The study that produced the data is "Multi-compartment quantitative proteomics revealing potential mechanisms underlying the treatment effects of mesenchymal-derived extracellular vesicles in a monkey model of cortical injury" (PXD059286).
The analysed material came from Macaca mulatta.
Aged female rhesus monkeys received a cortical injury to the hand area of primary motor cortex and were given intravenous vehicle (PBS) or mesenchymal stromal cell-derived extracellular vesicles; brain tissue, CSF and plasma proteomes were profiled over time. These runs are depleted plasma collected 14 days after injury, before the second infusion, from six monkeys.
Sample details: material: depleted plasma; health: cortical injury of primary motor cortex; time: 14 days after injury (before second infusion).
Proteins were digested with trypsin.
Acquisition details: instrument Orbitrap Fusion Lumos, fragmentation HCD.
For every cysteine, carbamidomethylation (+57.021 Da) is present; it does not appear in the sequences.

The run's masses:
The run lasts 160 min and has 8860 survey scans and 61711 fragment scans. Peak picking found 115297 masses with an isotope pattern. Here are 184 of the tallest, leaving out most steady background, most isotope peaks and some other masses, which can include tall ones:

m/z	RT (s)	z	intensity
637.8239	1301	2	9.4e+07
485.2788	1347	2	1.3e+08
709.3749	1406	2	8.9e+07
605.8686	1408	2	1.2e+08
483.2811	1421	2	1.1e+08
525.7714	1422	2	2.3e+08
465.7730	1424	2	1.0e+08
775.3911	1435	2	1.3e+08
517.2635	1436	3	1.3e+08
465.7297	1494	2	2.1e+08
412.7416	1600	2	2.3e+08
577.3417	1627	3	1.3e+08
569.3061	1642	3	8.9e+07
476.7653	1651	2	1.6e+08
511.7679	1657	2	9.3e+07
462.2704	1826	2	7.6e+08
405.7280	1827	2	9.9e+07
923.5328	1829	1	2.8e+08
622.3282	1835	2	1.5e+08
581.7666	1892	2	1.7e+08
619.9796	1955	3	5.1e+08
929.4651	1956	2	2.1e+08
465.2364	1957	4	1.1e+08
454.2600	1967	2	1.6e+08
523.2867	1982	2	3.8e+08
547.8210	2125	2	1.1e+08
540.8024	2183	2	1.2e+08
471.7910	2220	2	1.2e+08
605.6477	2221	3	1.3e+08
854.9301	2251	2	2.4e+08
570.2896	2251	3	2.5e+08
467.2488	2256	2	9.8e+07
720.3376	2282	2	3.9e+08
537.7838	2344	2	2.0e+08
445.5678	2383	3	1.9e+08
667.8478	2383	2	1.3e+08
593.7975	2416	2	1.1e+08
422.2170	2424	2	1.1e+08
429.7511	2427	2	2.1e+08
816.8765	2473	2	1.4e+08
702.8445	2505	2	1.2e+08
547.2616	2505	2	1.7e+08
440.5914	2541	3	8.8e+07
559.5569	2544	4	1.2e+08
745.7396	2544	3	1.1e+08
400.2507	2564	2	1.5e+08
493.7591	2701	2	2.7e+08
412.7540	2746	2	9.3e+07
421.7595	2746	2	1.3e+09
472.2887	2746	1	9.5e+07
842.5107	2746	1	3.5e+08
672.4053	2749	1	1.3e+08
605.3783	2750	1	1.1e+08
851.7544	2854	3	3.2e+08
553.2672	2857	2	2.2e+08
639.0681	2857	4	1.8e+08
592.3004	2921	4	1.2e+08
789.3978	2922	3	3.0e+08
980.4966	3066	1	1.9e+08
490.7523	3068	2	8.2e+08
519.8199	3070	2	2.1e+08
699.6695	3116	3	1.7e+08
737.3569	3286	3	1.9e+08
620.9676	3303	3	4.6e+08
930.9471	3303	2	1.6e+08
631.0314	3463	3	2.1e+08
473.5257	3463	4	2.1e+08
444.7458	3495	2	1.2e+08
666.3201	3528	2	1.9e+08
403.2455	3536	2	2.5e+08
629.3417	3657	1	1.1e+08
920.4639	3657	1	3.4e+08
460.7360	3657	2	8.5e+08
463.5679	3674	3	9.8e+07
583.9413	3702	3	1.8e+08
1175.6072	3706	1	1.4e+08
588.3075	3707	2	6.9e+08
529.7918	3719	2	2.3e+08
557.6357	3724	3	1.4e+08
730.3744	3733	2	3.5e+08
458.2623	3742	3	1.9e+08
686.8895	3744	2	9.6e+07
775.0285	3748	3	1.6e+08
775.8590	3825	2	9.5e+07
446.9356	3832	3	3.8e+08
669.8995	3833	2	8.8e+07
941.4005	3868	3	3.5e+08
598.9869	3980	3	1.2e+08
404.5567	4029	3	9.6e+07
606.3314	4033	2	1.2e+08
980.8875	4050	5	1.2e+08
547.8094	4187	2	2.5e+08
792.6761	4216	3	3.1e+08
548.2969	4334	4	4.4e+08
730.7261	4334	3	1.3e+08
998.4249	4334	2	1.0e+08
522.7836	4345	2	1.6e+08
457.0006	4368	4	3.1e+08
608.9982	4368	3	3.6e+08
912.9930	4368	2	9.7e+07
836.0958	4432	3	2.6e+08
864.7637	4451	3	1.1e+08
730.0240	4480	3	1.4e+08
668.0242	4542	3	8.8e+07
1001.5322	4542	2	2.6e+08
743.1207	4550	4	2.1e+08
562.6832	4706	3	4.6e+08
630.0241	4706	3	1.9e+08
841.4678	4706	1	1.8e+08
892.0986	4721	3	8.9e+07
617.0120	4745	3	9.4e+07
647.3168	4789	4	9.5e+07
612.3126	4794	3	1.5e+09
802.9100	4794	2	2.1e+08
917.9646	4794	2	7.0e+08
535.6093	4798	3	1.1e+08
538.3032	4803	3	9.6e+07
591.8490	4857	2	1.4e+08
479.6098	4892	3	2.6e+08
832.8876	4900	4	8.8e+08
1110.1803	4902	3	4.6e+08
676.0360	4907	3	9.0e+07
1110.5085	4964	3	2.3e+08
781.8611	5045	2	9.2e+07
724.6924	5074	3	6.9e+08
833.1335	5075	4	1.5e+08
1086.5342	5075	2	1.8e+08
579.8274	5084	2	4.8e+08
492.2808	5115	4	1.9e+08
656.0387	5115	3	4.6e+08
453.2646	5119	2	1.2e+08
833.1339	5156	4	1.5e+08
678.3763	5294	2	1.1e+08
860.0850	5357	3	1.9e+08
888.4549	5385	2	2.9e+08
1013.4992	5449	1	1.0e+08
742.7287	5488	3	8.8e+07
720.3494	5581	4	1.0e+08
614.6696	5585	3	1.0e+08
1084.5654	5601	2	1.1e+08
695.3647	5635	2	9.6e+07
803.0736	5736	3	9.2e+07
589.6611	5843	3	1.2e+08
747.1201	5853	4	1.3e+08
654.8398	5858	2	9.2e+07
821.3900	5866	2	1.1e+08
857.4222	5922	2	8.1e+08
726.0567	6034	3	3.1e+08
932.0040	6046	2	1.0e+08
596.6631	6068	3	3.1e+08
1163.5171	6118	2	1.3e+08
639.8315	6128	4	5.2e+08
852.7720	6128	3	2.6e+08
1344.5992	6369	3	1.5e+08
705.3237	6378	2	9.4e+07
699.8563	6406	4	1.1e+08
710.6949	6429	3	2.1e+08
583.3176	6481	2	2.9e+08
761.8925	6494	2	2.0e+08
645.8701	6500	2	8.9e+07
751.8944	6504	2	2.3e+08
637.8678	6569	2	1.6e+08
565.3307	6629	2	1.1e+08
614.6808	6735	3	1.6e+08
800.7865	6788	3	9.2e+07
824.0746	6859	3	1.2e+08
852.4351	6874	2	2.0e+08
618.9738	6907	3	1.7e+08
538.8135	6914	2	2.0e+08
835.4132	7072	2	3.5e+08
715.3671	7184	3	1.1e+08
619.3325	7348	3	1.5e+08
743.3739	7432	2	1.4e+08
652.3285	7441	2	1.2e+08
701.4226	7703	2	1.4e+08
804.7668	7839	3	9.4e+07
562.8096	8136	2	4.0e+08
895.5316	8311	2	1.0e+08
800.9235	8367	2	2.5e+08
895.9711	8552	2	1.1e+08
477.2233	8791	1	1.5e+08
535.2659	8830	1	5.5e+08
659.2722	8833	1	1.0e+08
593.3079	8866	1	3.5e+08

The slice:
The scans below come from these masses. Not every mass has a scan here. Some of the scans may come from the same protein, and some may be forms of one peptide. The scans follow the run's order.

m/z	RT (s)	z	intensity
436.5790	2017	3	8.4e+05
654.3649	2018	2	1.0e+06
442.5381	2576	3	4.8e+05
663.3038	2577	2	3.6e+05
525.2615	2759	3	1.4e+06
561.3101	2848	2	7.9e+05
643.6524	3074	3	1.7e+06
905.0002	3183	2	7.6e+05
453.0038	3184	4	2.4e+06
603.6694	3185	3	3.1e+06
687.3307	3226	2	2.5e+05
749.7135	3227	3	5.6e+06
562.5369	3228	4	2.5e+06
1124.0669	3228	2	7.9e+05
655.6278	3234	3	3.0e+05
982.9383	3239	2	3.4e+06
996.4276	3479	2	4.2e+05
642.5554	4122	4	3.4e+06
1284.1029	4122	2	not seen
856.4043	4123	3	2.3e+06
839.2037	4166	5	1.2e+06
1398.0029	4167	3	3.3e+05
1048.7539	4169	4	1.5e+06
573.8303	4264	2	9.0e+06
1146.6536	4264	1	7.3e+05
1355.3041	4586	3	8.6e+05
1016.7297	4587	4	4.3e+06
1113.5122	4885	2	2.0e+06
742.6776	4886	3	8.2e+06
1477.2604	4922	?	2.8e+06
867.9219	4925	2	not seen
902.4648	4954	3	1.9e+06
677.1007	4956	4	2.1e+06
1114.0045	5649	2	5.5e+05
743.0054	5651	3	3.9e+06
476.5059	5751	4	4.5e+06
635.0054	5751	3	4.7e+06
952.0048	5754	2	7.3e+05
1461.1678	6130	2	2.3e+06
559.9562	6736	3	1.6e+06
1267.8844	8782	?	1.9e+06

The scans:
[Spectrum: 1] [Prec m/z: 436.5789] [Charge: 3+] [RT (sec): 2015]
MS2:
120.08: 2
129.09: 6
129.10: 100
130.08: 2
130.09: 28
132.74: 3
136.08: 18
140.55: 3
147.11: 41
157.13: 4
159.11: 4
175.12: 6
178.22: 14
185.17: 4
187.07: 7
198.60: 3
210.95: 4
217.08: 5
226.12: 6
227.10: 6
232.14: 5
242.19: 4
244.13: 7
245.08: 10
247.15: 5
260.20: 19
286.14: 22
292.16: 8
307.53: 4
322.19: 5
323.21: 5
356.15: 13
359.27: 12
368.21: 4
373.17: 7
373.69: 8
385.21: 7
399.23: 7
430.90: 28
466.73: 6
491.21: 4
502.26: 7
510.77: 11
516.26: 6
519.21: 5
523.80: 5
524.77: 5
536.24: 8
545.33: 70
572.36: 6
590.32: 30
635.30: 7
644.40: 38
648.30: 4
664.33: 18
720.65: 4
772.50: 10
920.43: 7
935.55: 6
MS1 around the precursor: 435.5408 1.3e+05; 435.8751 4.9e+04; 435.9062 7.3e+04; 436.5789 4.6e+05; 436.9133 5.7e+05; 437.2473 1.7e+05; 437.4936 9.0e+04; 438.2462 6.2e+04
Peptide candidates:
- KDQ[+0.9840]YKVGEVLK 99%
Source protein: Complement factor H (CFH, H9H3P6)
Ions assigned: 147.11 -> y1; 260.20 -> y2; 359.27 -> y3; 545.33 -> y5; 644.40 -> y6; 772.50 -> y7; 935.55 -> y8; 590.32 -> y10^2; 244.13 -> b2; 373.17 -> b3; 536.24 -> b4; 664.33 -> b5; 524.77 -> b9^2; 129.10 -> y1-H2O; 130.09 -> y1-NH3; 242.19 -> y2-H2O; 523.80 -> y9-H2O^2; 226.12 -> b2-H2O; 227.10 -> b2-NH3; 356.15 -> b3-NH3; 519.21 -> b4-NH3; 373.69 -> b6-NH3^2; 466.73 -> b8-NH3^2; 516.26 -> b9-NH3^2; 430.90 -> precursor-NH3^3; 187.07 -> int GE; 217.08 -> int DQ[+0.9840]-CO; 245.08 -> int DQ[+0.9840]; 286.14 -> int VGE; 292.16 -> int YK; 385.21 -> int VGEV; 136.08 -> imm(Y)

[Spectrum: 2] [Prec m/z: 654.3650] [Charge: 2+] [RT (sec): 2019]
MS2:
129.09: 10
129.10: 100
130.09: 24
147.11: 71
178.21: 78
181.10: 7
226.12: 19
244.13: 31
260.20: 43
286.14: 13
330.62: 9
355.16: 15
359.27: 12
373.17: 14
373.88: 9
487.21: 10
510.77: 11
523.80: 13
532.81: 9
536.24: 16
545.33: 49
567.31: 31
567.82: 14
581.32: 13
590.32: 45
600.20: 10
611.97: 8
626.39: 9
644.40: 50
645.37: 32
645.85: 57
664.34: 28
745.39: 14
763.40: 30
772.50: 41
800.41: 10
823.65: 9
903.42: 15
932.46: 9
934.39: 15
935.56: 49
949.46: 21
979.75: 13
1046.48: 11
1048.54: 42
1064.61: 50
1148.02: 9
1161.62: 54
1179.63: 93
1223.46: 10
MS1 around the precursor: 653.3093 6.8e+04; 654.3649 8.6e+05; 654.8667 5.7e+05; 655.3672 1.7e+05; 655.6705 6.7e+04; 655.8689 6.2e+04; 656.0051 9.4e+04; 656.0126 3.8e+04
The same neutral mass as scan 1, in a different charge state and at about the same time. Recurring here: scan 1's y1, y2, y3, y5, y6, y7, y8 and y10^2.
Peptide candidates:
- KDQ[+0.9840]YKVGEVLK 99%
Source protein: Complement factor H (CFH, H9H3P6)
Ions assigned: 147.11 -> y1; 260.20 -> y2; 359.27 -> y3; 545.33 -> y5; 644.40 -> y6; 772.50 -> y7; 935.56 -> y8; 1064.61 -> y9; 532.81 -> y9^2; 1179.63 -> y10; 590.32 -> y10^2; 244.13 -> b2; 373.17 -> b3; 536.24 -> b4; 664.34 -> b5; 763.40 -> b6; 949.46 -> b8; 1048.54 -> b9; 1161.62 -> b10; 581.32 -> b10^2; 129.10 -> y1-H2O; 130.09 -> y1-NH3; 626.39 -> y6-H2O; 523.80 -> y9-H2O^2; 226.12 -> b2-H2O; 355.16 -> b3-H2O; 745.39 -> b6-H2O; 645.37 -> precursor-H2O^2; 645.85 -> precursor-NH3^2; 286.14 -> int VGE

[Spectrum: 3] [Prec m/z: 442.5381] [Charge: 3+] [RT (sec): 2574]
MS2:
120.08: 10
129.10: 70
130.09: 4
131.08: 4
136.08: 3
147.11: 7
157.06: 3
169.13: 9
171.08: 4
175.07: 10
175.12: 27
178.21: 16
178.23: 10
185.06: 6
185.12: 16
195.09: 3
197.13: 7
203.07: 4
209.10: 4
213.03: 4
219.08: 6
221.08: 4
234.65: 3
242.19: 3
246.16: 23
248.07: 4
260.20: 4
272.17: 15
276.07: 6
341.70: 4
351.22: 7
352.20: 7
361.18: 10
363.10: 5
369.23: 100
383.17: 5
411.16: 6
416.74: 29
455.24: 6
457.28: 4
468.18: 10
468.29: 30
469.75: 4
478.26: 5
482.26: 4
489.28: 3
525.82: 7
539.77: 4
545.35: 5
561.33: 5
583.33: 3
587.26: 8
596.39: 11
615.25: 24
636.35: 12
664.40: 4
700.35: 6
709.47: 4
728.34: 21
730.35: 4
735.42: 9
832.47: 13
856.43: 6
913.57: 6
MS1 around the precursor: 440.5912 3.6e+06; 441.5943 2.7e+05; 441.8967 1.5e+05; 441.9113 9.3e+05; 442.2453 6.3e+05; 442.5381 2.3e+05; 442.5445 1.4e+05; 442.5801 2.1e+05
Peptide candidates:
- SCDMPVFKN[+0.9840]AR 99%
Source protein: Complement factor H (CFH, H9H3P6)
Ions assigned: 175.12 -> y1; 246.16 -> y2; 361.18 -> y3; 489.28 -> y4; 636.35 -> y5; 735.42 -> y6; 832.47 -> y7; 416.74 -> y7^2; 482.26 -> y8^2; 539.77 -> y9^2; 248.07 -> b2; 363.10 -> b3; 120.08 -> imm(F)

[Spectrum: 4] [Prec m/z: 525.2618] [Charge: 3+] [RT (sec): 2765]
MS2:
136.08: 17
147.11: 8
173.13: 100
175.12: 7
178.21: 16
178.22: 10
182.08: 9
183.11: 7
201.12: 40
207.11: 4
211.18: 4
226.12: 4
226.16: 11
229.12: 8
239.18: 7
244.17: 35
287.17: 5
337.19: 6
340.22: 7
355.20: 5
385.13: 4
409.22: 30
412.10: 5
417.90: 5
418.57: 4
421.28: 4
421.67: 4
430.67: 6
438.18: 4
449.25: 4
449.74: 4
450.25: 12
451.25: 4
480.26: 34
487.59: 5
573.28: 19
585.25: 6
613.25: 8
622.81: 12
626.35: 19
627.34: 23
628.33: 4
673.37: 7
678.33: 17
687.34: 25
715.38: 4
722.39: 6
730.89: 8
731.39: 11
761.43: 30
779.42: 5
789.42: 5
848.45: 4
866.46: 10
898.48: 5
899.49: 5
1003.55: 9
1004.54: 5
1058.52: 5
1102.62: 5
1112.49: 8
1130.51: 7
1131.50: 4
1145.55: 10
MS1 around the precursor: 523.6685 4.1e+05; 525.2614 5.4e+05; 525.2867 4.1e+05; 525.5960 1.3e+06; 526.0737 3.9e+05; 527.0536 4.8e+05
Peptide candidates:
- TVEVSCHPGYSLPK 99%
Source protein: Complement factor H (CFH, H9H3P6)
Ions assigned: 147.11 -> y1; 244.17 -> y2; 761.43 -> y7; 898.48 -> y8; 449.74 -> y8^2; 1058.52 -> y9; 1145.55 -> y10; 573.28 -> y10^2; 622.81 -> y11^2; 687.34 -> y12^2; 201.12 -> b2; 1130.51 -> b10; 226.16 -> y2-H2O; 340.22 -> y3-NH3; 678.33 -> y12-H2O^2; 183.11 -> b2-H2O; 1112.49 -> b10-H2O; 173.13 -> a2; 229.12 -> int VE; 385.13 -> int SCH; 136.08 -> imm(Y)

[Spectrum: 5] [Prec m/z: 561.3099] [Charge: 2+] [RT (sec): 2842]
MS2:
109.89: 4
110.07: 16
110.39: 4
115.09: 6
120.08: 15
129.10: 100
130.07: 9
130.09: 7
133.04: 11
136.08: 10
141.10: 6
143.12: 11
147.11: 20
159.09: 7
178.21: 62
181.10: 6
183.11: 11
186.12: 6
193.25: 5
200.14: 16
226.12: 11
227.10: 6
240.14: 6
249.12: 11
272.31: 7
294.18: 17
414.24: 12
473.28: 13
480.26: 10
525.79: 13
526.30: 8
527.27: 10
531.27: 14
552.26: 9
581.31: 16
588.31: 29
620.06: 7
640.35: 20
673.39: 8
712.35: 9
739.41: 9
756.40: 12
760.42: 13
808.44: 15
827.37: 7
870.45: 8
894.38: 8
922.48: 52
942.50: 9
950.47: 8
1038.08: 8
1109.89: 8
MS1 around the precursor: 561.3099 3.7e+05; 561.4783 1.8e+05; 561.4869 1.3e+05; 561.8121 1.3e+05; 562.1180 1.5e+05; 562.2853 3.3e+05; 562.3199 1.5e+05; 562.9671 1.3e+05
Peptide candidates:
- AKNNITWFK 99%
Source protein: Complement factor H (CFH, H9H3P6)
Ions assigned: 147.11 -> y1; 294.18 -> y2; 480.26 -> y3; 581.31 -> y4; 808.44 -> y6; 922.48 -> y7; 525.79 -> y8^2; 200.14 -> b2; 129.10 -> y1-H2O; 130.09 -> y1-NH3; 183.11 -> b2-NH3; 120.08 -> imm(F); 159.09 -> imm(W)

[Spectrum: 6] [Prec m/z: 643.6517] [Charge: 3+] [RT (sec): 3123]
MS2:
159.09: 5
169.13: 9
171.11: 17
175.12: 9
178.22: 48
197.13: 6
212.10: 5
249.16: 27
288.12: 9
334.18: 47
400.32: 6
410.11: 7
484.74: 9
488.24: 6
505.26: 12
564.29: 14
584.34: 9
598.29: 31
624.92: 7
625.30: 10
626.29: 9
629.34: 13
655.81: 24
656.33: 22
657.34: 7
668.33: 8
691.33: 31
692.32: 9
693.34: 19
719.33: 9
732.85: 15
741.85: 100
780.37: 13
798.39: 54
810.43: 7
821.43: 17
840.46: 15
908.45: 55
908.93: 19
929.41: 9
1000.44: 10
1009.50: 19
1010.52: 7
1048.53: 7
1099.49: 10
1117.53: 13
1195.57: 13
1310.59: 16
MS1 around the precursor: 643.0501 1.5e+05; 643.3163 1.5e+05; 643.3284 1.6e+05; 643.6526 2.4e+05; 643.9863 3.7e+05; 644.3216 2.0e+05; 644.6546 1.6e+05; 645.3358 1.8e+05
Peptide candidates:
- LGYITADGETSGSITCRK 99%
Source protein: Complement factor H (CFH, H9H3P6)
Ions assigned: 564.29 -> y4; 821.43 -> y7; 908.45 -> y8; 1009.50 -> y9; 505.26 -> y9^2; 1195.57 -> y11; 598.29 -> y11^2; 1310.59 -> y12; 655.81 -> y12^2; 691.33 -> y13^2; 741.85 -> y14^2; 798.39 -> y15^2; 171.11 -> b2; 334.18 -> b3; 732.85 -> y14-H2O^2; 288.12 -> int TAD

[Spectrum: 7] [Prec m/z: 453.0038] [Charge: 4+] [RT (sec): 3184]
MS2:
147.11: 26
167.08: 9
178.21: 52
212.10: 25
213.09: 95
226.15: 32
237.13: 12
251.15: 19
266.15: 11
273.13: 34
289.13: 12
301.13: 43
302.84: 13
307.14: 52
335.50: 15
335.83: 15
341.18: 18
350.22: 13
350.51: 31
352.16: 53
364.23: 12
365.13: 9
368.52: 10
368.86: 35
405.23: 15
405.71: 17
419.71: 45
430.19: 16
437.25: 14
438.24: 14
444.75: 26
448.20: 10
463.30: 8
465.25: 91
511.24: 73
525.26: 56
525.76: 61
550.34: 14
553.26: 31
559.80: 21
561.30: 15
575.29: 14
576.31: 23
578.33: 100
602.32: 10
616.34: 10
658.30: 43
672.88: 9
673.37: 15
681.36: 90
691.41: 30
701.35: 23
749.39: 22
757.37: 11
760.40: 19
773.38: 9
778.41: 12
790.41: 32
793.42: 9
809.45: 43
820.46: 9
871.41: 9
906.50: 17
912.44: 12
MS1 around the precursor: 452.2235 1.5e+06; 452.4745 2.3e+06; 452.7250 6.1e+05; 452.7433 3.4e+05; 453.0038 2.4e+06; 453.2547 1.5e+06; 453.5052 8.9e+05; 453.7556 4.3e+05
Peptide candidates:
- IDVHLLPDPKKDQYK 99%
Source protein: Complement factor H (CFH, H9H3P6)
Ions assigned: 147.11 -> y1; 438.24 -> y3; 553.26 -> y4; 681.36 -> y5; 809.45 -> y6; 405.23 -> y6^2; 906.50 -> y7; 302.84 -> y7^3; 559.80 -> y9^2; 616.34 -> y10^2; 672.88 -> y11^2; 465.25 -> b4; 578.33 -> b5; 691.41 -> b6; 444.75 -> y7-H2O^2; 437.25 -> a4; 550.34 -> a5; 350.22 -> int VHL; 352.16 -> int DVH; 364.23 -> int HLL; 463.30 -> int VHLL; 760.40 -> int PKKDQY
Probably mixed in: HYFPRHPNVFGFCK, charge 4, m/z 452.22; its peaks: 301.13 -> b2; 307.14 -> y2; 448.20 -> b3; 511.24 -> y4; 658.30 -> y5; 701.35 -> b5; 757.37 -> y6; 871.41 -> y7

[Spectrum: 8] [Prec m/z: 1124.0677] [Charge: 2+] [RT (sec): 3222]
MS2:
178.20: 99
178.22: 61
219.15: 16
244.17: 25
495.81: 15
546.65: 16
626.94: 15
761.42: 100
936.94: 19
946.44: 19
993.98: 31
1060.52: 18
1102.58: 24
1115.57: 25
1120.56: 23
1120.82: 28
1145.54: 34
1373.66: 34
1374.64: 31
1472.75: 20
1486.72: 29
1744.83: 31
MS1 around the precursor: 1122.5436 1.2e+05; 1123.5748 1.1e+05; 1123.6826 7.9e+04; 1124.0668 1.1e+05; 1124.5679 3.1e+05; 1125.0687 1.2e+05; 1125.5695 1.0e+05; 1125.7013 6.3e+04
Compared with scan 4, the neutral mass is about 673.36 Da heavier. Recurring here: that scan's y2, y7 and y10.
Peptide candidates:
- KFVQGNTVEVSCHPGYSLPK 90%
Source protein: Complement factor H (CFH, H9H3P6)
Ions assigned: 244.17 -> y2; 761.42 -> y7; 1145.54 -> y10; 1373.66 -> y12; 1472.75 -> y13; 1744.83 -> y16; 936.94 -> y17^2; 1102.58 -> b10; 1486.72 -> b13; 993.98 -> b18-NH3^2; 1115.57 -> precursor-NH3^2

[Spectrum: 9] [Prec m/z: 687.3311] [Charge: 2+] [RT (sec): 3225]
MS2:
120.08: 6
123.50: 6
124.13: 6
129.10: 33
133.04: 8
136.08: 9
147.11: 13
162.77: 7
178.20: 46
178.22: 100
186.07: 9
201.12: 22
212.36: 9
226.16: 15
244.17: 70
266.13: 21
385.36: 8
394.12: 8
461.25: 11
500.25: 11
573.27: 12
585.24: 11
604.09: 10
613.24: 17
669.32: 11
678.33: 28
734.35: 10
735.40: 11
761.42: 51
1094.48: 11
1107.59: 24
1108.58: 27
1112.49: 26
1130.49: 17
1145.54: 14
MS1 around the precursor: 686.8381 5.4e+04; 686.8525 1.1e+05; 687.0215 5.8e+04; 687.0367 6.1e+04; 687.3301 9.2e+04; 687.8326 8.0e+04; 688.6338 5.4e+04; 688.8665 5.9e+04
Against scan 4, this peptide measures about 200.12 Da lighter. Recurring here: scan 4's y1, y2, y7, y10 and y10^2.
Peptide candidates:
- EVSCHPGYSLPK 85%
Source protein: Complement factor H (CFH, H9H3P6)
Ions assigned: 147.11 -> y1; 244.17 -> y2; 761.42 -> y7; 1145.54 -> y10; 573.27 -> y10^2; 613.24 -> b5; 1130.49 -> b10; 129.10 -> y1-H2O; 226.16 -> y2-H2O; 1112.49 -> b10-H2O; 201.12 -> a2; 585.24 -> a5; 678.33 -> precursor-H2O^2; 133.04 -> imm(C(cam)); 136.08 -> imm(Y)

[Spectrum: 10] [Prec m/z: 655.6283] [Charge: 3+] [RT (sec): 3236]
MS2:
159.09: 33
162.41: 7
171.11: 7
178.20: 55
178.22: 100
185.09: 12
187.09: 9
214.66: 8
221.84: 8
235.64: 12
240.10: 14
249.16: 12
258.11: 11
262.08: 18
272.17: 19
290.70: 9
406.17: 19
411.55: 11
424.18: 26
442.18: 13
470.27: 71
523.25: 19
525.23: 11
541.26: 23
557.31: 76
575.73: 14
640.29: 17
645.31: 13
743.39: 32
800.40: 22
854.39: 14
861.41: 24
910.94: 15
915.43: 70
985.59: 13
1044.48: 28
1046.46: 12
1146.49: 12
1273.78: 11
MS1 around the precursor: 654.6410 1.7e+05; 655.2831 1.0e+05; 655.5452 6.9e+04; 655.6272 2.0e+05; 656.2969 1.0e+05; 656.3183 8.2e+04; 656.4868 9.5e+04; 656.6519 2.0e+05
Peptide candidates:
- EQTTVTCTEN[+0.9840]GWSPTPR 99%
Source protein: Complement factor H (CFH, H9H3P6)
Ions assigned: 272.17 -> y2; 470.27 -> y4; 235.64 -> y4^2; 557.31 -> y5; 743.39 -> y6; 800.40 -> y7; 915.43 -> y8; 1044.48 -> y9; 854.39 -> y15^2; 258.11 -> b2; 240.10 -> b2-H2O; 541.26 -> b5-H2O; 185.09 -> int SP; 262.08 -> int TC; 159.09 -> imm(W)

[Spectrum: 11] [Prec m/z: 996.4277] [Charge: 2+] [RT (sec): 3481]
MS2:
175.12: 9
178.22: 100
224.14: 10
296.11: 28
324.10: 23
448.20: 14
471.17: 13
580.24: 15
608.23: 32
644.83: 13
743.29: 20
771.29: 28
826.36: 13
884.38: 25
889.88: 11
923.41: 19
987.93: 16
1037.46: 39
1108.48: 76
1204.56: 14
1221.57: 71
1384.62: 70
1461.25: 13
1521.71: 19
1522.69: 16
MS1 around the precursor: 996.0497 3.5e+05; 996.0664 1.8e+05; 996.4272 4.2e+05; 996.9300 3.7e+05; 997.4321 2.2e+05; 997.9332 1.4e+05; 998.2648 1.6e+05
Peptide candidates:
- CYFHYLANGYNENNGR 99%
Source protein: Complement factor H (CFH, H9H3P6)
Ions assigned: 175.12 -> y1; 923.41 -> y8; 1037.46 -> y9; 1108.48 -> y10; 1221.57 -> y11; 1384.62 -> y12; 1521.71 -> y13; 324.10 -> b2; 471.17 -> b3; 608.23 -> b4; 771.29 -> b5; 884.38 -> b6; 826.36 -> y14-NH3^2; 296.11 -> a2; 580.24 -> a4; 987.93 -> precursor-NH3^2; 448.20 -> int YFH

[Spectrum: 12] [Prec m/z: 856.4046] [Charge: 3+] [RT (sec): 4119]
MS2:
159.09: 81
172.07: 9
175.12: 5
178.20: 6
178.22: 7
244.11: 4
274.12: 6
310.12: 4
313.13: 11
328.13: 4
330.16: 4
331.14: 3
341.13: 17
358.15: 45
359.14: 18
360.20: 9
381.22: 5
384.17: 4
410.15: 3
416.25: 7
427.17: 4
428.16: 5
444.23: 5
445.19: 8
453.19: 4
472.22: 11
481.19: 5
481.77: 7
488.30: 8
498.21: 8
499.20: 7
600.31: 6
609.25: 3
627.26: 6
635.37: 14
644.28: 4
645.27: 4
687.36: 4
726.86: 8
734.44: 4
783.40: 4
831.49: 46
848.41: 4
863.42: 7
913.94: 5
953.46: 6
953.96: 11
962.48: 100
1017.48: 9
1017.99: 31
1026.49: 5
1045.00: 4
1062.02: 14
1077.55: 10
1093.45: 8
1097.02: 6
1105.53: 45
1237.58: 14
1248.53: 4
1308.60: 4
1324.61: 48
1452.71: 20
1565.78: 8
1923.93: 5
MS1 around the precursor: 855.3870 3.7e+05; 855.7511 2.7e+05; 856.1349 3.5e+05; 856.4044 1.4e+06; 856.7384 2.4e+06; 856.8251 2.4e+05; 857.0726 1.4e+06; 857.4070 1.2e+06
Peptide candidates:
- NGWSAQPTCIKSCDMPVFKNAR 99%
Source protein: Complement factor H (CFH, H9H3P6)
Ions assigned: 175.12 -> y1; 360.20 -> y3; 488.30 -> y4; 635.37 -> y5; 734.44 -> y6; 831.49 -> y7; 416.25 -> y7^2; 481.77 -> y8^2; 1077.55 -> y9; 1237.58 -> y10; 1324.61 -> y11; 1452.71 -> y12; 726.86 -> y12^2; 1565.78 -> y13; 783.40 -> y13^2; 863.42 -> y14^2; 913.94 -> y15^2; 1923.93 -> y16; 962.48 -> y16^2; 1026.49 -> y17^2; 1062.02 -> y18^2; 1105.53 -> y19^2; 172.07 -> b2; 358.15 -> b3; 445.19 -> b4; 644.28 -> b6; 953.46 -> y16-H2O^2; 953.96 -> y16-NH3^2; 1017.48 -> y17-H2O^2; 1017.99 -> y17-NH3^2; 1097.02 -> y19-NH3^2; 341.13 -> b3-NH3; 427.17 -> b4-H2O; 428.16 -> b4-NH3; 498.21 -> b5-H2O; 499.20 -> b5-NH3; 627.26 -> b6-NH3; 330.16 -> a3; 244.11 -> int GW; 274.12 -> int WS; 313.13 -> int GWS-H2O; 331.14 -> int GWS; 472.22 -> int PTCI; 687.36 -> int PTCIKS; 159.09 -> imm(W)

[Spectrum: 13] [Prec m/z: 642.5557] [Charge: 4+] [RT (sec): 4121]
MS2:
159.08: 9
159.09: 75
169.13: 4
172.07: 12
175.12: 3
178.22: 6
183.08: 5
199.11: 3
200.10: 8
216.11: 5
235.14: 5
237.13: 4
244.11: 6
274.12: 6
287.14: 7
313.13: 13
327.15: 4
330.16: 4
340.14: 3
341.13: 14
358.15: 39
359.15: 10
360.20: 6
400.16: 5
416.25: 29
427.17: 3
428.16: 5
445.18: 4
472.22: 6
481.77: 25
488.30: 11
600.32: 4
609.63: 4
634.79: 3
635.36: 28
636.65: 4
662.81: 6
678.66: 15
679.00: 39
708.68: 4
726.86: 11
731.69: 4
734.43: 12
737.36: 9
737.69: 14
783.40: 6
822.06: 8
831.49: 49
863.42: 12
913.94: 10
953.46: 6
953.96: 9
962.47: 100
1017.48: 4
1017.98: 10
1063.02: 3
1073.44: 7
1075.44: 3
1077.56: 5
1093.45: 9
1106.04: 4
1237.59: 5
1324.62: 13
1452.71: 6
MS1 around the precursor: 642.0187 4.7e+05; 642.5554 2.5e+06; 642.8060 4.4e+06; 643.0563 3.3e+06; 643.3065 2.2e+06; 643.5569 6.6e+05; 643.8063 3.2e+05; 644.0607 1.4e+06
The same neutral mass as scan 12, in a different charge state and at about the same time. Shared peaks include that scan's y10, y11, y12, y12^2, y13^2, y14^2, y15^2 and y16^2.
Peptide candidates:
- NGWSAQPTCIKSCDMPVFKNAR 99%
Source protein: Complement factor H (CFH, H9H3P6)
Ions assigned: 175.12 -> y1; 360.20 -> y3; 488.30 -> y4; 635.36 -> y5; 734.43 -> y6; 831.49 -> y7; 416.25 -> y7^2; 481.77 -> y8^2; 1077.56 -> y9; 1237.59 -> y10; 1324.62 -> y11; 662.81 -> y11^2; 1452.71 -> y12; 726.86 -> y12^2; 783.40 -> y13^2; 863.42 -> y14^2; 913.94 -> y15^2; 609.63 -> y15^3; 962.47 -> y16^2; 737.36 -> y19^3; 172.07 -> b2; 358.15 -> b3; 445.18 -> b4; 953.46 -> y16-H2O^2; 953.96 -> y16-NH3^2; 1017.98 -> y17-NH3^2; 340.14 -> b3-H2O; 341.13 -> b3-NH3; 427.17 -> b4-H2O; 428.16 -> b4-NH3; 330.16 -> a3; 159.08 -> int SA; 199.11 -> int PT; 200.10 -> int AQ; 216.11 -> int GW-CO; 244.11 -> int GW; 274.12 -> int WS; 287.14 -> int SAQ; 472.22 -> int PTCI; 600.32 -> int PTCIK; 159.09 -> imm(W); 737.69 -> y19^3 13C

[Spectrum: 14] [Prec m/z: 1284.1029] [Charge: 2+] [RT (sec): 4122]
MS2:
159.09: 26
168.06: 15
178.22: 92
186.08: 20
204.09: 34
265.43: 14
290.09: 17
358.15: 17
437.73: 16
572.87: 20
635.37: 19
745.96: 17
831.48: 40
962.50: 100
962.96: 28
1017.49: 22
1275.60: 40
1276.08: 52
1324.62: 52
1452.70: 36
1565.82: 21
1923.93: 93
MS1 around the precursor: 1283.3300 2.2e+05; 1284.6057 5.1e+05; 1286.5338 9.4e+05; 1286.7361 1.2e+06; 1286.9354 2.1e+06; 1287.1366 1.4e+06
Same neutral mass as scan 12, at another charge and at about the same time. Shared peaks include that scan's b3, y5, y7, y11, y12 and y16.
Peptide candidates:
- NGWSAQPTCIKSCDMPVFKNAR 90%
Source protein: Complement factor H (CFH, H9H3P6)
Ions assigned: 635.37 -> y5; 831.48 -> y7; 1324.62 -> y11; 1452.70 -> y12; 1565.82 -> y13; 1923.93 -> y16; 358.15 -> b3; 1017.49 -> y17-H2O^2; 1275.60 -> precursor-NH3^2; 159.09 -> imm(W)

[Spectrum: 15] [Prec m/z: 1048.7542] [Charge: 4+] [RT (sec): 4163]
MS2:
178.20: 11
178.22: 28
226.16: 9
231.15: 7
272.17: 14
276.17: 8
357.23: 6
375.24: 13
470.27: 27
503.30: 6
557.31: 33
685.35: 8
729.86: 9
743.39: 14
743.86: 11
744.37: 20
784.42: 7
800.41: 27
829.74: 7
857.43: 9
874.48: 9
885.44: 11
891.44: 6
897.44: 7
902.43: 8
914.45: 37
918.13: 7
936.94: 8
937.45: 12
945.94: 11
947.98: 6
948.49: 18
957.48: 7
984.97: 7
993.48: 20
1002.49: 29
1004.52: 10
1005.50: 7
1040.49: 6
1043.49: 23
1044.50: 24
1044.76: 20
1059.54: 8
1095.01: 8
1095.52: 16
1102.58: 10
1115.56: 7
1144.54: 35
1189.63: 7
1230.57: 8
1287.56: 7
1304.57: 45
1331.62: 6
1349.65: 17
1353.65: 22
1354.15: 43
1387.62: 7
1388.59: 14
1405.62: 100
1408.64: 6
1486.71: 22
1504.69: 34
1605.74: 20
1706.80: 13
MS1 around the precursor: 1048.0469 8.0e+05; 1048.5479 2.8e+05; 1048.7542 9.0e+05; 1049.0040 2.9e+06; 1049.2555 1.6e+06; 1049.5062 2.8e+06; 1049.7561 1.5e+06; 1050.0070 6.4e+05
Compared with scan 10, this peptide measures about 2227.12 Da heavier. Recurring here: scan 10's y2, y4, y5, y6 and y7.
Peptide candidates:
- KFVQGNTVEVSCHPGYSLPKEQTTVTCTENGWSPTPR 99%
Source protein: Complement factor H (CFH, H9H3P6)
Ions assigned: 272.17 -> y2; 470.27 -> y4; 557.31 -> y5; 743.39 -> y6; 800.41 -> y7; 914.45 -> y8; 1043.49 -> y9; 1144.54 -> y10; 1304.57 -> y11; 1405.62 -> y12; 1504.69 -> y13; 1605.74 -> y14; 1706.80 -> y15; 1095.01 -> y19^2; 1353.65 -> y24^2; 1230.57 -> y33^3; 276.17 -> b2; 375.24 -> b3; 503.30 -> b4; 874.48 -> b8; 1102.58 -> b10; 1189.63 -> b11; 1349.65 -> b12; 1486.71 -> b13; 743.86 -> b13^2; 902.43 -> b16^2; 945.94 -> b17^2; 1002.49 -> b18^2; 1387.62 -> y12-H2O; 1388.59 -> y12-NH3; 357.23 -> b3-H2O; 936.94 -> b17-H2O^2; 993.48 -> b18-H2O^2; 1044.50 -> precursor-NH3^4; 226.16 -> int PK; 685.35 -> int PKEQTT; 744.37 -> b13^2 13C; 937.45 -> b17-H2O^2 13C; 1095.52 -> y19^2 13C; 1354.15 -> y24^2 13C

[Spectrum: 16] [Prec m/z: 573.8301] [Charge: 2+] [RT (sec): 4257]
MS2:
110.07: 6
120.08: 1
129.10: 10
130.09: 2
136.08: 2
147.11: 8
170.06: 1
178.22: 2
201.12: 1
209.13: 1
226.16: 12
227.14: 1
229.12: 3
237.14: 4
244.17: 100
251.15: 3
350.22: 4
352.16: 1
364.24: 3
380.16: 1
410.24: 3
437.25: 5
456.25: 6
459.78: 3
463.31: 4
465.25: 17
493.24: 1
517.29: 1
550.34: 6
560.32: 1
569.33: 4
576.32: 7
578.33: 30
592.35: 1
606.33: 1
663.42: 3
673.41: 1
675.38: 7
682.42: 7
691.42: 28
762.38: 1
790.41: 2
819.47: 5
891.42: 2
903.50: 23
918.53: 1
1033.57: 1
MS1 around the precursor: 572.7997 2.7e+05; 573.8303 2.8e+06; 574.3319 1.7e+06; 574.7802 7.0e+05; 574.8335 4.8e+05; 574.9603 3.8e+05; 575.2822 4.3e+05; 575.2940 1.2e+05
Relative to scan 7, this peptide measures about 662.34 Da lighter. The peaks in common include that scan's b4, b5, b6 and y1. Moved by the same mass: scan 7's y7 to 244.17 (y2 here).
Peptide candidates:
- IDVHLLPDPK 99%
Source protein: Complement factor H (CFH, H9H3P6)
Ions assigned: 147.11 -> y1; 244.17 -> y2; 456.25 -> y4; 569.33 -> y5; 682.42 -> y6; 819.47 -> y7; 410.24 -> y7^2; 459.78 -> y8^2; 1033.57 -> y9; 517.29 -> y9^2; 229.12 -> b2; 465.25 -> b4; 578.33 -> b5; 691.42 -> b6; 903.50 -> b8; 129.10 -> y1-H2O; 130.09 -> y1-NH3; 226.16 -> y2-H2O; 227.14 -> y2-NH3; 560.32 -> b5-H2O; 673.41 -> b6-H2O; 201.12 -> a2; 437.25 -> a4; 550.34 -> a5; 663.42 -> a6; 237.14 -> int VH; 251.15 -> int HL; 350.22 -> int VHL; 352.16 -> int DVH; 364.24 -> int HLL; 463.31 -> int VHLL; 110.07 -> imm(H)

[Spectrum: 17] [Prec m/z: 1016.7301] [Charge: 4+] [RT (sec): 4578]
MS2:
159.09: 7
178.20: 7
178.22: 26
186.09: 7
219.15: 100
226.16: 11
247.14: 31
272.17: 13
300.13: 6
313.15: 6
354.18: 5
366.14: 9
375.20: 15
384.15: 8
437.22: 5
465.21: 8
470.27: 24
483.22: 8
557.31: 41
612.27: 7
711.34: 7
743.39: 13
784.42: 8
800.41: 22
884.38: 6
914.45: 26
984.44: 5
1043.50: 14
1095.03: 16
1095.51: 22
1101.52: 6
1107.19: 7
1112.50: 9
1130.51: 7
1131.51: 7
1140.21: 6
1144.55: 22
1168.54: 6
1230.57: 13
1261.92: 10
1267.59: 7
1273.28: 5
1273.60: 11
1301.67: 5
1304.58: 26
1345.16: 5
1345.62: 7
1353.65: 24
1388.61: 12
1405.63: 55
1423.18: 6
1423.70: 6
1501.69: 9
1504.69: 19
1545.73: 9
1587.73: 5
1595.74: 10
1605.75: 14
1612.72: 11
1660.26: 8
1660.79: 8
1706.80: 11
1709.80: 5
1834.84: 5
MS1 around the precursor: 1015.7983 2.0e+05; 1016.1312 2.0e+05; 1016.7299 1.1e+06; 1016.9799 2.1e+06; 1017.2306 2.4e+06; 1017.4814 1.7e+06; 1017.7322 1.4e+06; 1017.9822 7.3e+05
Relative to scan 15, this peptide measures about 128.10 Da lighter. Shared peaks include that scan's y11, y12, y13, y14, y15, y19^2, y24^2 and y33^3. Shifted by that mass: scan 15's b3 to 247.14 (b2 here), b4 to 375.20 (b3 here).
Peptide candidates:
- FVQGNTVEVSCHPGYSLPKEQTTVTCTENGWSPTPR 99%
Source protein: Complement factor H (CFH, H9H3P6)
Ions assigned: 272.17 -> y2; 470.27 -> y4; 557.31 -> y5; 743.39 -> y6; 800.41 -> y7; 914.45 -> y8; 1043.50 -> y9; 1144.55 -> y10; 1304.58 -> y11; 1405.63 -> y12; 1504.69 -> y13; 1605.75 -> y14; 1706.80 -> y15; 1834.84 -> y16; 1095.03 -> y19^2; 1353.65 -> y24^2; 1545.73 -> y27^2; 1230.57 -> y33^3; 1273.28 -> y34^3; 247.14 -> b2; 375.20 -> b3; 1388.61 -> y12-NH3; 1587.73 -> y14-H2O; 1345.16 -> y24-NH3^2; 219.15 -> a2; 186.09 -> int QG; 226.16 -> int PK; 300.13 -> int QGN; 159.09 -> imm(W)

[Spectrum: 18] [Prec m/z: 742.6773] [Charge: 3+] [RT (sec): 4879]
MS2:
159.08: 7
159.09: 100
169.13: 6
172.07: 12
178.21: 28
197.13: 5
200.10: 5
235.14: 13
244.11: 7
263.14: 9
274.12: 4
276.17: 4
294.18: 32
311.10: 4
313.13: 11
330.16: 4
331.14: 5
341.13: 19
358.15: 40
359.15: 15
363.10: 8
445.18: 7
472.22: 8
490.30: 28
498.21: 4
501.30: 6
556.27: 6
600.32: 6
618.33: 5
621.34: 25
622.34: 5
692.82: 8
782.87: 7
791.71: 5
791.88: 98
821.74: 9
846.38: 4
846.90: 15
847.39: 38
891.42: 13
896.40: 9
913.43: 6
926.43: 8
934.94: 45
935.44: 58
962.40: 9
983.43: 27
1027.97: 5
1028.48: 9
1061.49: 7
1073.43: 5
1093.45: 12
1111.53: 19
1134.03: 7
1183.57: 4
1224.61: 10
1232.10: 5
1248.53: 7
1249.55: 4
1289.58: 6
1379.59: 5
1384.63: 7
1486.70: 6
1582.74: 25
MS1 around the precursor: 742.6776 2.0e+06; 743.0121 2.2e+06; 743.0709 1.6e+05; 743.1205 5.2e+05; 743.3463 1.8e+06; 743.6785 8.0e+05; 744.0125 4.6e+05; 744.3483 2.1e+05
Relative to scan 14, the neutral mass is about 341.18 Da lighter. Recurring here: that scan's b3. Moved by the same mass: that scan's y7 to 490.30 (y4 here), y11 to 983.43 (y8 here), y12 to 1111.53 (y9 here), y16 to 1582.74 (y13 here).
Peptide candidates:
- NGWSAQPTCIKSCDMPVFK 99%
Source protein: Complement factor H (CFH, H9H3P6)
Ions assigned: 294.18 -> y2; 197.13 -> y3^2; 490.30 -> y4; 621.34 -> y5; 896.40 -> y7; 983.43 -> y8; 1111.53 -> y9; 556.27 -> y9^2; 1224.61 -> y10; 1384.63 -> y11; 692.82 -> y11^2; 1582.74 -> y13; 791.88 -> y13^2; 891.42 -> y15^2; 934.94 -> y16^2; 172.07 -> b2; 358.15 -> b3; 445.18 -> b4; 276.17 -> y2-H2O; 782.87 -> y13-H2O^2; 846.90 -> y14-H2O^2; 847.39 -> y14-NH3^2; 926.43 -> y16-NH3^2; 341.13 -> b3-NH3; 498.21 -> b5-H2O; 330.16 -> a3; 159.08 -> int SA; 200.10 -> int AQ; 244.11 -> int GW; 274.12 -> int WS; 313.13 -> int GWS-H2O; 331.14 -> int GWS; 363.10 -> int SCD; 472.22 -> int PTCI; 600.32 -> int PTCIK; 159.09 -> imm(W); 935.44 -> y16^2 13C

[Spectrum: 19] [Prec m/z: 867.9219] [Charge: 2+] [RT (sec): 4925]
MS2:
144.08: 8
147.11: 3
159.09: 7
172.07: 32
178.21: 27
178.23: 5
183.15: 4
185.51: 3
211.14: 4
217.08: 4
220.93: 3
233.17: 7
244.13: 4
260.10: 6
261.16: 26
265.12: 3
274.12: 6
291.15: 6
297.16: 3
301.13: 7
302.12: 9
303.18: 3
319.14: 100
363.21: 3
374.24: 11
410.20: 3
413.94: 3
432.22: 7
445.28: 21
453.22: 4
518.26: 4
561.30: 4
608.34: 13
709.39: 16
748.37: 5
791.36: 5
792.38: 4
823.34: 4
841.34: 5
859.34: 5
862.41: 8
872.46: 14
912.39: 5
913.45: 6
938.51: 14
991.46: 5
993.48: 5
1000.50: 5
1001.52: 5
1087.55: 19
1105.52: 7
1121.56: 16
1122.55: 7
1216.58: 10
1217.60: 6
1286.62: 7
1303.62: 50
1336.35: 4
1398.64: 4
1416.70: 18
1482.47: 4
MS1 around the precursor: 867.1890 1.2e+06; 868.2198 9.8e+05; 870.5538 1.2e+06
Peptide candidates:
- NGFISESQYTYALNK 99%
Source protein: Complement factor H (CFH, H9H3P6)
Ions assigned: 147.11 -> y1; 261.16 -> y2; 374.24 -> y3; 445.28 -> y4; 608.34 -> y5; 709.39 -> y6; 872.46 -> y7; 1000.50 -> y8; 1087.55 -> y9; 1216.58 -> y10; 1303.62 -> y11; 1416.70 -> y12; 172.07 -> b2; 319.14 -> b3; 432.22 -> b4; 244.13 -> y2-NH3; 301.13 -> b3-H2O; 302.12 -> b3-NH3; 144.08 -> a2; 291.15 -> a3; 217.08 -> int SE

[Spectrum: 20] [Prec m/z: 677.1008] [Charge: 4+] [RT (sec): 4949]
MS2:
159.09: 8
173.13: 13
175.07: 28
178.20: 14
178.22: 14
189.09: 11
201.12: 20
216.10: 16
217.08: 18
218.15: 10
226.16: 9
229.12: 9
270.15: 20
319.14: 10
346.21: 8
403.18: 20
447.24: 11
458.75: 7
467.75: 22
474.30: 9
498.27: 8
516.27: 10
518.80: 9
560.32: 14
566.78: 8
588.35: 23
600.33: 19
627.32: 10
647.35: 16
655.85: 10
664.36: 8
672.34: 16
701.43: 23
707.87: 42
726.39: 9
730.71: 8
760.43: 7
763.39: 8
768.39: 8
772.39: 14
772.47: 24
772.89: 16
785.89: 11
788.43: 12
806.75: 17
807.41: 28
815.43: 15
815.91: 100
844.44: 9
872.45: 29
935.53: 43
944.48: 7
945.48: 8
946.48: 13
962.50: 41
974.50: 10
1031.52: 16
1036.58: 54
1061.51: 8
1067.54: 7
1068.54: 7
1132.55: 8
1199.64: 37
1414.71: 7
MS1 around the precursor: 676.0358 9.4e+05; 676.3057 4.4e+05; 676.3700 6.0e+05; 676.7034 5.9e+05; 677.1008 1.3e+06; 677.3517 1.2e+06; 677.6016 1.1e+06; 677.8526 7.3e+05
Peptide candidates:
- SSIDIKNGFISESQYTYALNKQAK 99%
Source protein: Complement factor H (CFH, H9H3P6)
Ions assigned: 218.15 -> y2; 346.21 -> y3; 474.30 -> y4; 588.35 -> y5; 701.43 -> y6; 772.47 -> y7; 935.53 -> y8; 1036.58 -> y9; 518.80 -> y9^2; 1199.64 -> y10; 600.33 -> y10^2; 664.36 -> y11^2; 707.87 -> y12^2; 772.39 -> y13^2; 815.91 -> y14^2; 872.45 -> y15^2; 974.50 -> y17^2; 1031.52 -> y18^2; 730.71 -> y19^3; 806.75 -> y21^3; 844.44 -> y22^3; 175.07 -> b2; 403.18 -> b4; 516.27 -> b5; 815.43 -> b8; 962.50 -> b9; 201.12 -> y2-NH3; 655.85 -> y11-NH3^2; 763.39 -> y13-H2O^2; 270.15 -> b3-H2O; 944.48 -> b9-H2O; 945.48 -> b9-NH3; 189.09 -> int SE-CO; 216.10 -> int SQ; 217.08 -> int SE; 229.12 -> int ID; 319.14 -> int NGF; 447.24 -> int KNGF; 772.89 -> y13^2 13C

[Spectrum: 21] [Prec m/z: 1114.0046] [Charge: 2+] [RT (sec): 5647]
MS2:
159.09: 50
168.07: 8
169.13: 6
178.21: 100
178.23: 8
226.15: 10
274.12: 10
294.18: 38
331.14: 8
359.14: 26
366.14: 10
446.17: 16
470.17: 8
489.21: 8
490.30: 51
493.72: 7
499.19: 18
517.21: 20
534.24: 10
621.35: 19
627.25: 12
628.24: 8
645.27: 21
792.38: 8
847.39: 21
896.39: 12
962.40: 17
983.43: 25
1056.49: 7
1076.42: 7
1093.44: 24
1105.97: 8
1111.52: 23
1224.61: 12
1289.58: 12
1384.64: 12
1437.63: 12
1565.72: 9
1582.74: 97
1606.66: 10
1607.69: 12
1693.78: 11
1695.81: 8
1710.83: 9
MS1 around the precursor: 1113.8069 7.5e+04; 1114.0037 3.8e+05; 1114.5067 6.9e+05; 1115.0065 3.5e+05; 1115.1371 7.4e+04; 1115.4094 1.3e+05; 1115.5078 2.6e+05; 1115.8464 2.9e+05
Compared with scan 18, this peptide measures about 0.98 Da heavier. Recurring here: that scan's y4, y5, y7, y8, y9, y10, y11 and y13. Shifted by that mass: scan 18's b3 to 359.14, b4 to 446.17.
Peptide candidates:
- N[+0.9840]GWSAQPTCIKSCDMPVFK 99%
Source protein: Complement factor H (CFH, H9H3P6)
Ions assigned: 294.18 -> y2; 490.30 -> y4; 621.35 -> y5; 896.39 -> y7; 983.43 -> y8; 1111.52 -> y9; 1224.61 -> y10; 1384.64 -> y11; 1582.74 -> y13; 1710.83 -> y14; 1056.49 -> y18^2; 359.14 -> b3; 446.17 -> b4; 517.21 -> b5; 645.27 -> b6; 1606.66 -> b14; 1565.72 -> y13-NH3; 1693.78 -> y14-NH3; 847.39 -> y14-NH3^2; 499.19 -> b5-H2O; 627.25 -> b6-H2O; 628.24 -> b6-NH3; 331.14 -> a3; 489.21 -> a5; 274.12 -> int WS; 159.09 -> imm(W)

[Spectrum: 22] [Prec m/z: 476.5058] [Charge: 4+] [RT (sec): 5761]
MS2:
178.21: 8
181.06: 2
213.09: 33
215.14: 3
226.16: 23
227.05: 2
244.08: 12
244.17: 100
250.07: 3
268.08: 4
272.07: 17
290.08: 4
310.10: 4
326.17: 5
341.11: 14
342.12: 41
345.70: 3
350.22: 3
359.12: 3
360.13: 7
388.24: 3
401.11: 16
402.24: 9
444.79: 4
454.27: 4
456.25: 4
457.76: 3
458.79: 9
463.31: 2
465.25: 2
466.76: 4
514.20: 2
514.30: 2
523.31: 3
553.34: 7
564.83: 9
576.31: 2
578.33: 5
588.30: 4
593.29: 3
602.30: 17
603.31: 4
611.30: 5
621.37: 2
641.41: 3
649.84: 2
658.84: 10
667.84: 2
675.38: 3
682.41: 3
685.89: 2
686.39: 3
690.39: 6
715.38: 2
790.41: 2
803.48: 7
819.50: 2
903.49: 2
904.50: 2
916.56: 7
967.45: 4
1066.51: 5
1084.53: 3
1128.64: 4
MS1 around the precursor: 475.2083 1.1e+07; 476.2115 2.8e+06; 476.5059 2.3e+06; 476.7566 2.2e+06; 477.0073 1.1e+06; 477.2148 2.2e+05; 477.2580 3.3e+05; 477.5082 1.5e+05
Against scan 16, the neutral mass is about 756.35 Da heavier. Shared peaks include scan 16's y2, y4 and y6.
Peptide candidates:
- ECELPKIDVHLLPDPK 90%
Source protein: Complement factor H (CFH, H9H3P6)
Ions assigned: 244.17 -> y2; 456.25 -> y4; 682.41 -> y6; 686.39 -> y12^2; 290.08 -> b2; 1084.53 -> b9; 611.30 -> b10^2; 667.84 -> b11^2; 226.16 -> y2-H2O; 1128.64 -> y10-H2O; 564.83 -> y10-H2O^2; 272.07 -> b2-H2O; 401.11 -> b3-H2O; 514.20 -> b4-H2O; 967.45 -> b8-H2O; 1066.51 -> b9-H2O; 602.30 -> b10-H2O^2; 658.84 -> b11-H2O^2; 715.38 -> b12-H2O^2; 213.09 -> int PD; 326.17 -> int LPD; 350.22 -> int VHL; 454.27 -> int PKID; 463.31 -> int VHLL; 465.25 -> int IDVH; 553.34 -> int PKIDV; 690.39 -> int PKIDVH

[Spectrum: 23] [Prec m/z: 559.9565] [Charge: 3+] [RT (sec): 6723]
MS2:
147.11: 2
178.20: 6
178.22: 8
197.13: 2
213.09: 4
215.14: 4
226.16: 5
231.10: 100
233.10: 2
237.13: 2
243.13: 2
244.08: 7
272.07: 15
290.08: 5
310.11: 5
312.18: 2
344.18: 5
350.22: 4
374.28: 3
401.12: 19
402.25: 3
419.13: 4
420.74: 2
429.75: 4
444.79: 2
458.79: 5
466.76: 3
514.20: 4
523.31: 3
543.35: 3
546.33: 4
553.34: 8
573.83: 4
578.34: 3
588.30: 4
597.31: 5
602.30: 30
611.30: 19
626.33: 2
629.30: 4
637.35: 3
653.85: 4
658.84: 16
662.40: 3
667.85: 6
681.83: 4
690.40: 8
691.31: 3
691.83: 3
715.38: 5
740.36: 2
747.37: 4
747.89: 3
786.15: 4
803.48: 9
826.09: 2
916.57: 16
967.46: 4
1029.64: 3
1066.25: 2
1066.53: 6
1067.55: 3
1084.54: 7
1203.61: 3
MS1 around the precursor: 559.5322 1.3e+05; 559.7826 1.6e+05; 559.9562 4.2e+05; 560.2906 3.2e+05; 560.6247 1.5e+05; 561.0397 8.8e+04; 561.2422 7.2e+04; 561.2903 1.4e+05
Against scan 22, this peptide measures about 225.15 Da lighter. The peaks in common include scan 22's b2, b9, b10^2 and b11^2. Moved by the same mass, divided by the ion's charge: scan 22's y4 to 231.10 (y2 here), y12^2 to 573.83 (y10^2 here).
Peptide candidates:
- ECELPKIDVHLLPD 99%
Source protein: Complement factor H (CFH, H9H3P6)
Ions assigned: 231.10 -> y2; 344.18 -> y3; 573.83 -> y10^2; 290.08 -> b2; 419.13 -> b3; 1084.54 -> b9; 611.30 -> b10^2; 667.85 -> b11^2; 213.09 -> y2-H2O; 272.07 -> b2-H2O; 401.12 -> b3-H2O; 514.20 -> b4-H2O; 967.46 -> b8-H2O; 1066.53 -> b9-H2O; 602.30 -> b10-H2O^2; 658.84 -> b11-H2O^2; 715.38 -> b12-H2O^2; 215.14 -> int EL-CO; 226.16 -> int PK; 237.13 -> int VH; 243.13 -> int EL; 350.22 -> int VHL; 553.34 -> int PKIDV; 690.40 -> int PKIDVH

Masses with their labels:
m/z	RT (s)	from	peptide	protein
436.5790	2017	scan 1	KDQ[+0.9840]YKVGEVLK	CFH
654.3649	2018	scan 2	KDQ[+0.9840]YKVGEVLK	CFH
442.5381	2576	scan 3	SCDMPVFKN[+0.9840]AR	CFH
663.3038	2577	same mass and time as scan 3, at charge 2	SCDMPVFKN[+0.9840]AR	CFH
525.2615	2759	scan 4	TVEVSCHPGYSLPK	CFH
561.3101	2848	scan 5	AKNNITWFK	CFH
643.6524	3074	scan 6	LGYITADGETSGSITCRK	CFH
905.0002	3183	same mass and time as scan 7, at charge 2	IDVHLLPDPKKDQYK	CFH
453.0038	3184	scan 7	IDVHLLPDPKKDQYK	CFH
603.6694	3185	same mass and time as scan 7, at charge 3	IDVHLLPDPKKDQYK	CFH
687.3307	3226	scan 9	EVSCHPGYSLPK	CFH
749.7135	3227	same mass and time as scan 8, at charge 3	KFVQGNTVEVSCHPGYSLPK	CFH
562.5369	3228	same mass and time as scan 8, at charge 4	KFVQGNTVEVSCHPGYSLPK	CFH
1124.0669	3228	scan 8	KFVQGNTVEVSCHPGYSLPK	CFH
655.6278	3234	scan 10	EQTTVTCTEN[+0.9840]GWSPTPR	CFH
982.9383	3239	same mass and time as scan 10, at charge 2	EQTTVTCTEN[+0.9840]GWSPTPR	CFH
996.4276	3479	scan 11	CYFHYLANGYNENNGR	CFH
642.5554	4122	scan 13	NGWSAQPTCIKSCDMPVFKNAR	CFH
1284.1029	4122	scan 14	NGWSAQPTCIKSCDMPVFKNAR	CFH
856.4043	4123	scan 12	NGWSAQPTCIKSCDMPVFKNAR	CFH
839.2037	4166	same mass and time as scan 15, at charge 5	KFVQGNTVEVSCHPGYSLPKEQTTVTCTENGWSPTPR	CFH
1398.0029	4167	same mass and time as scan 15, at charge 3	KFVQGNTVEVSCHPGYSLPKEQTTVTCTENGWSPTPR	CFH
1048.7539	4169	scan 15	KFVQGNTVEVSCHPGYSLPKEQTTVTCTENGWSPTPR	CFH
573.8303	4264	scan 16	IDVHLLPDPK	CFH
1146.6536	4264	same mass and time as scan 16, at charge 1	IDVHLLPDPK	CFH
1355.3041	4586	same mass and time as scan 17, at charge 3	FVQGNTVEVSCHPGYSLPKEQTTVTCTENGWSPTPR	CFH
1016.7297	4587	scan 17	FVQGNTVEVSCHPGYSLPKEQTTVTCTENGWSPTPR	CFH
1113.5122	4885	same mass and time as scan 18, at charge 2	NGWSAQPTCIKSCDMPVFK	CFH
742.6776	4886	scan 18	NGWSAQPTCIKSCDMPVFK	CFH
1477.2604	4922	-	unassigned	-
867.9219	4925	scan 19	NGFISESQYTYALNK	CFH
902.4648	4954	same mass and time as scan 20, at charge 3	SSIDIKNGFISESQYTYALNKQAK	CFH
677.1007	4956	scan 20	SSIDIKNGFISESQYTYALNKQAK	CFH
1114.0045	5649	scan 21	N[+0.9840]GWSAQPTCIKSCDMPVFK	CFH
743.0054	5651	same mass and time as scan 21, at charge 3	N[+0.9840]GWSAQPTCIKSCDMPVFK	CFH
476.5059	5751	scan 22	ECELPKIDVHLLPDPK	CFH
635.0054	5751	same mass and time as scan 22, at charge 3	ECELPKIDVHLLPDPK	CFH
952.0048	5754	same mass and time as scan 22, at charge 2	ECELPKIDVHLLPDPK	CFH
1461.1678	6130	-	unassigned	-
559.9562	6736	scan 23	ECELPKIDVHLLPD	CFH
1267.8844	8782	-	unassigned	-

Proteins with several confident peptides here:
- Scans 1, 2, 3, 4, 5, 6, 7, 8, 9, 10, 11, 12, 13, 14, 15, 16, 17, 18, 19, 20, 21, 22 and 23: 19 peptides of Complement factor H (CFH, H9H3P6). These scans cover residues 389-441, 451-474, 479-527 and 568-594 of its 1235 residues.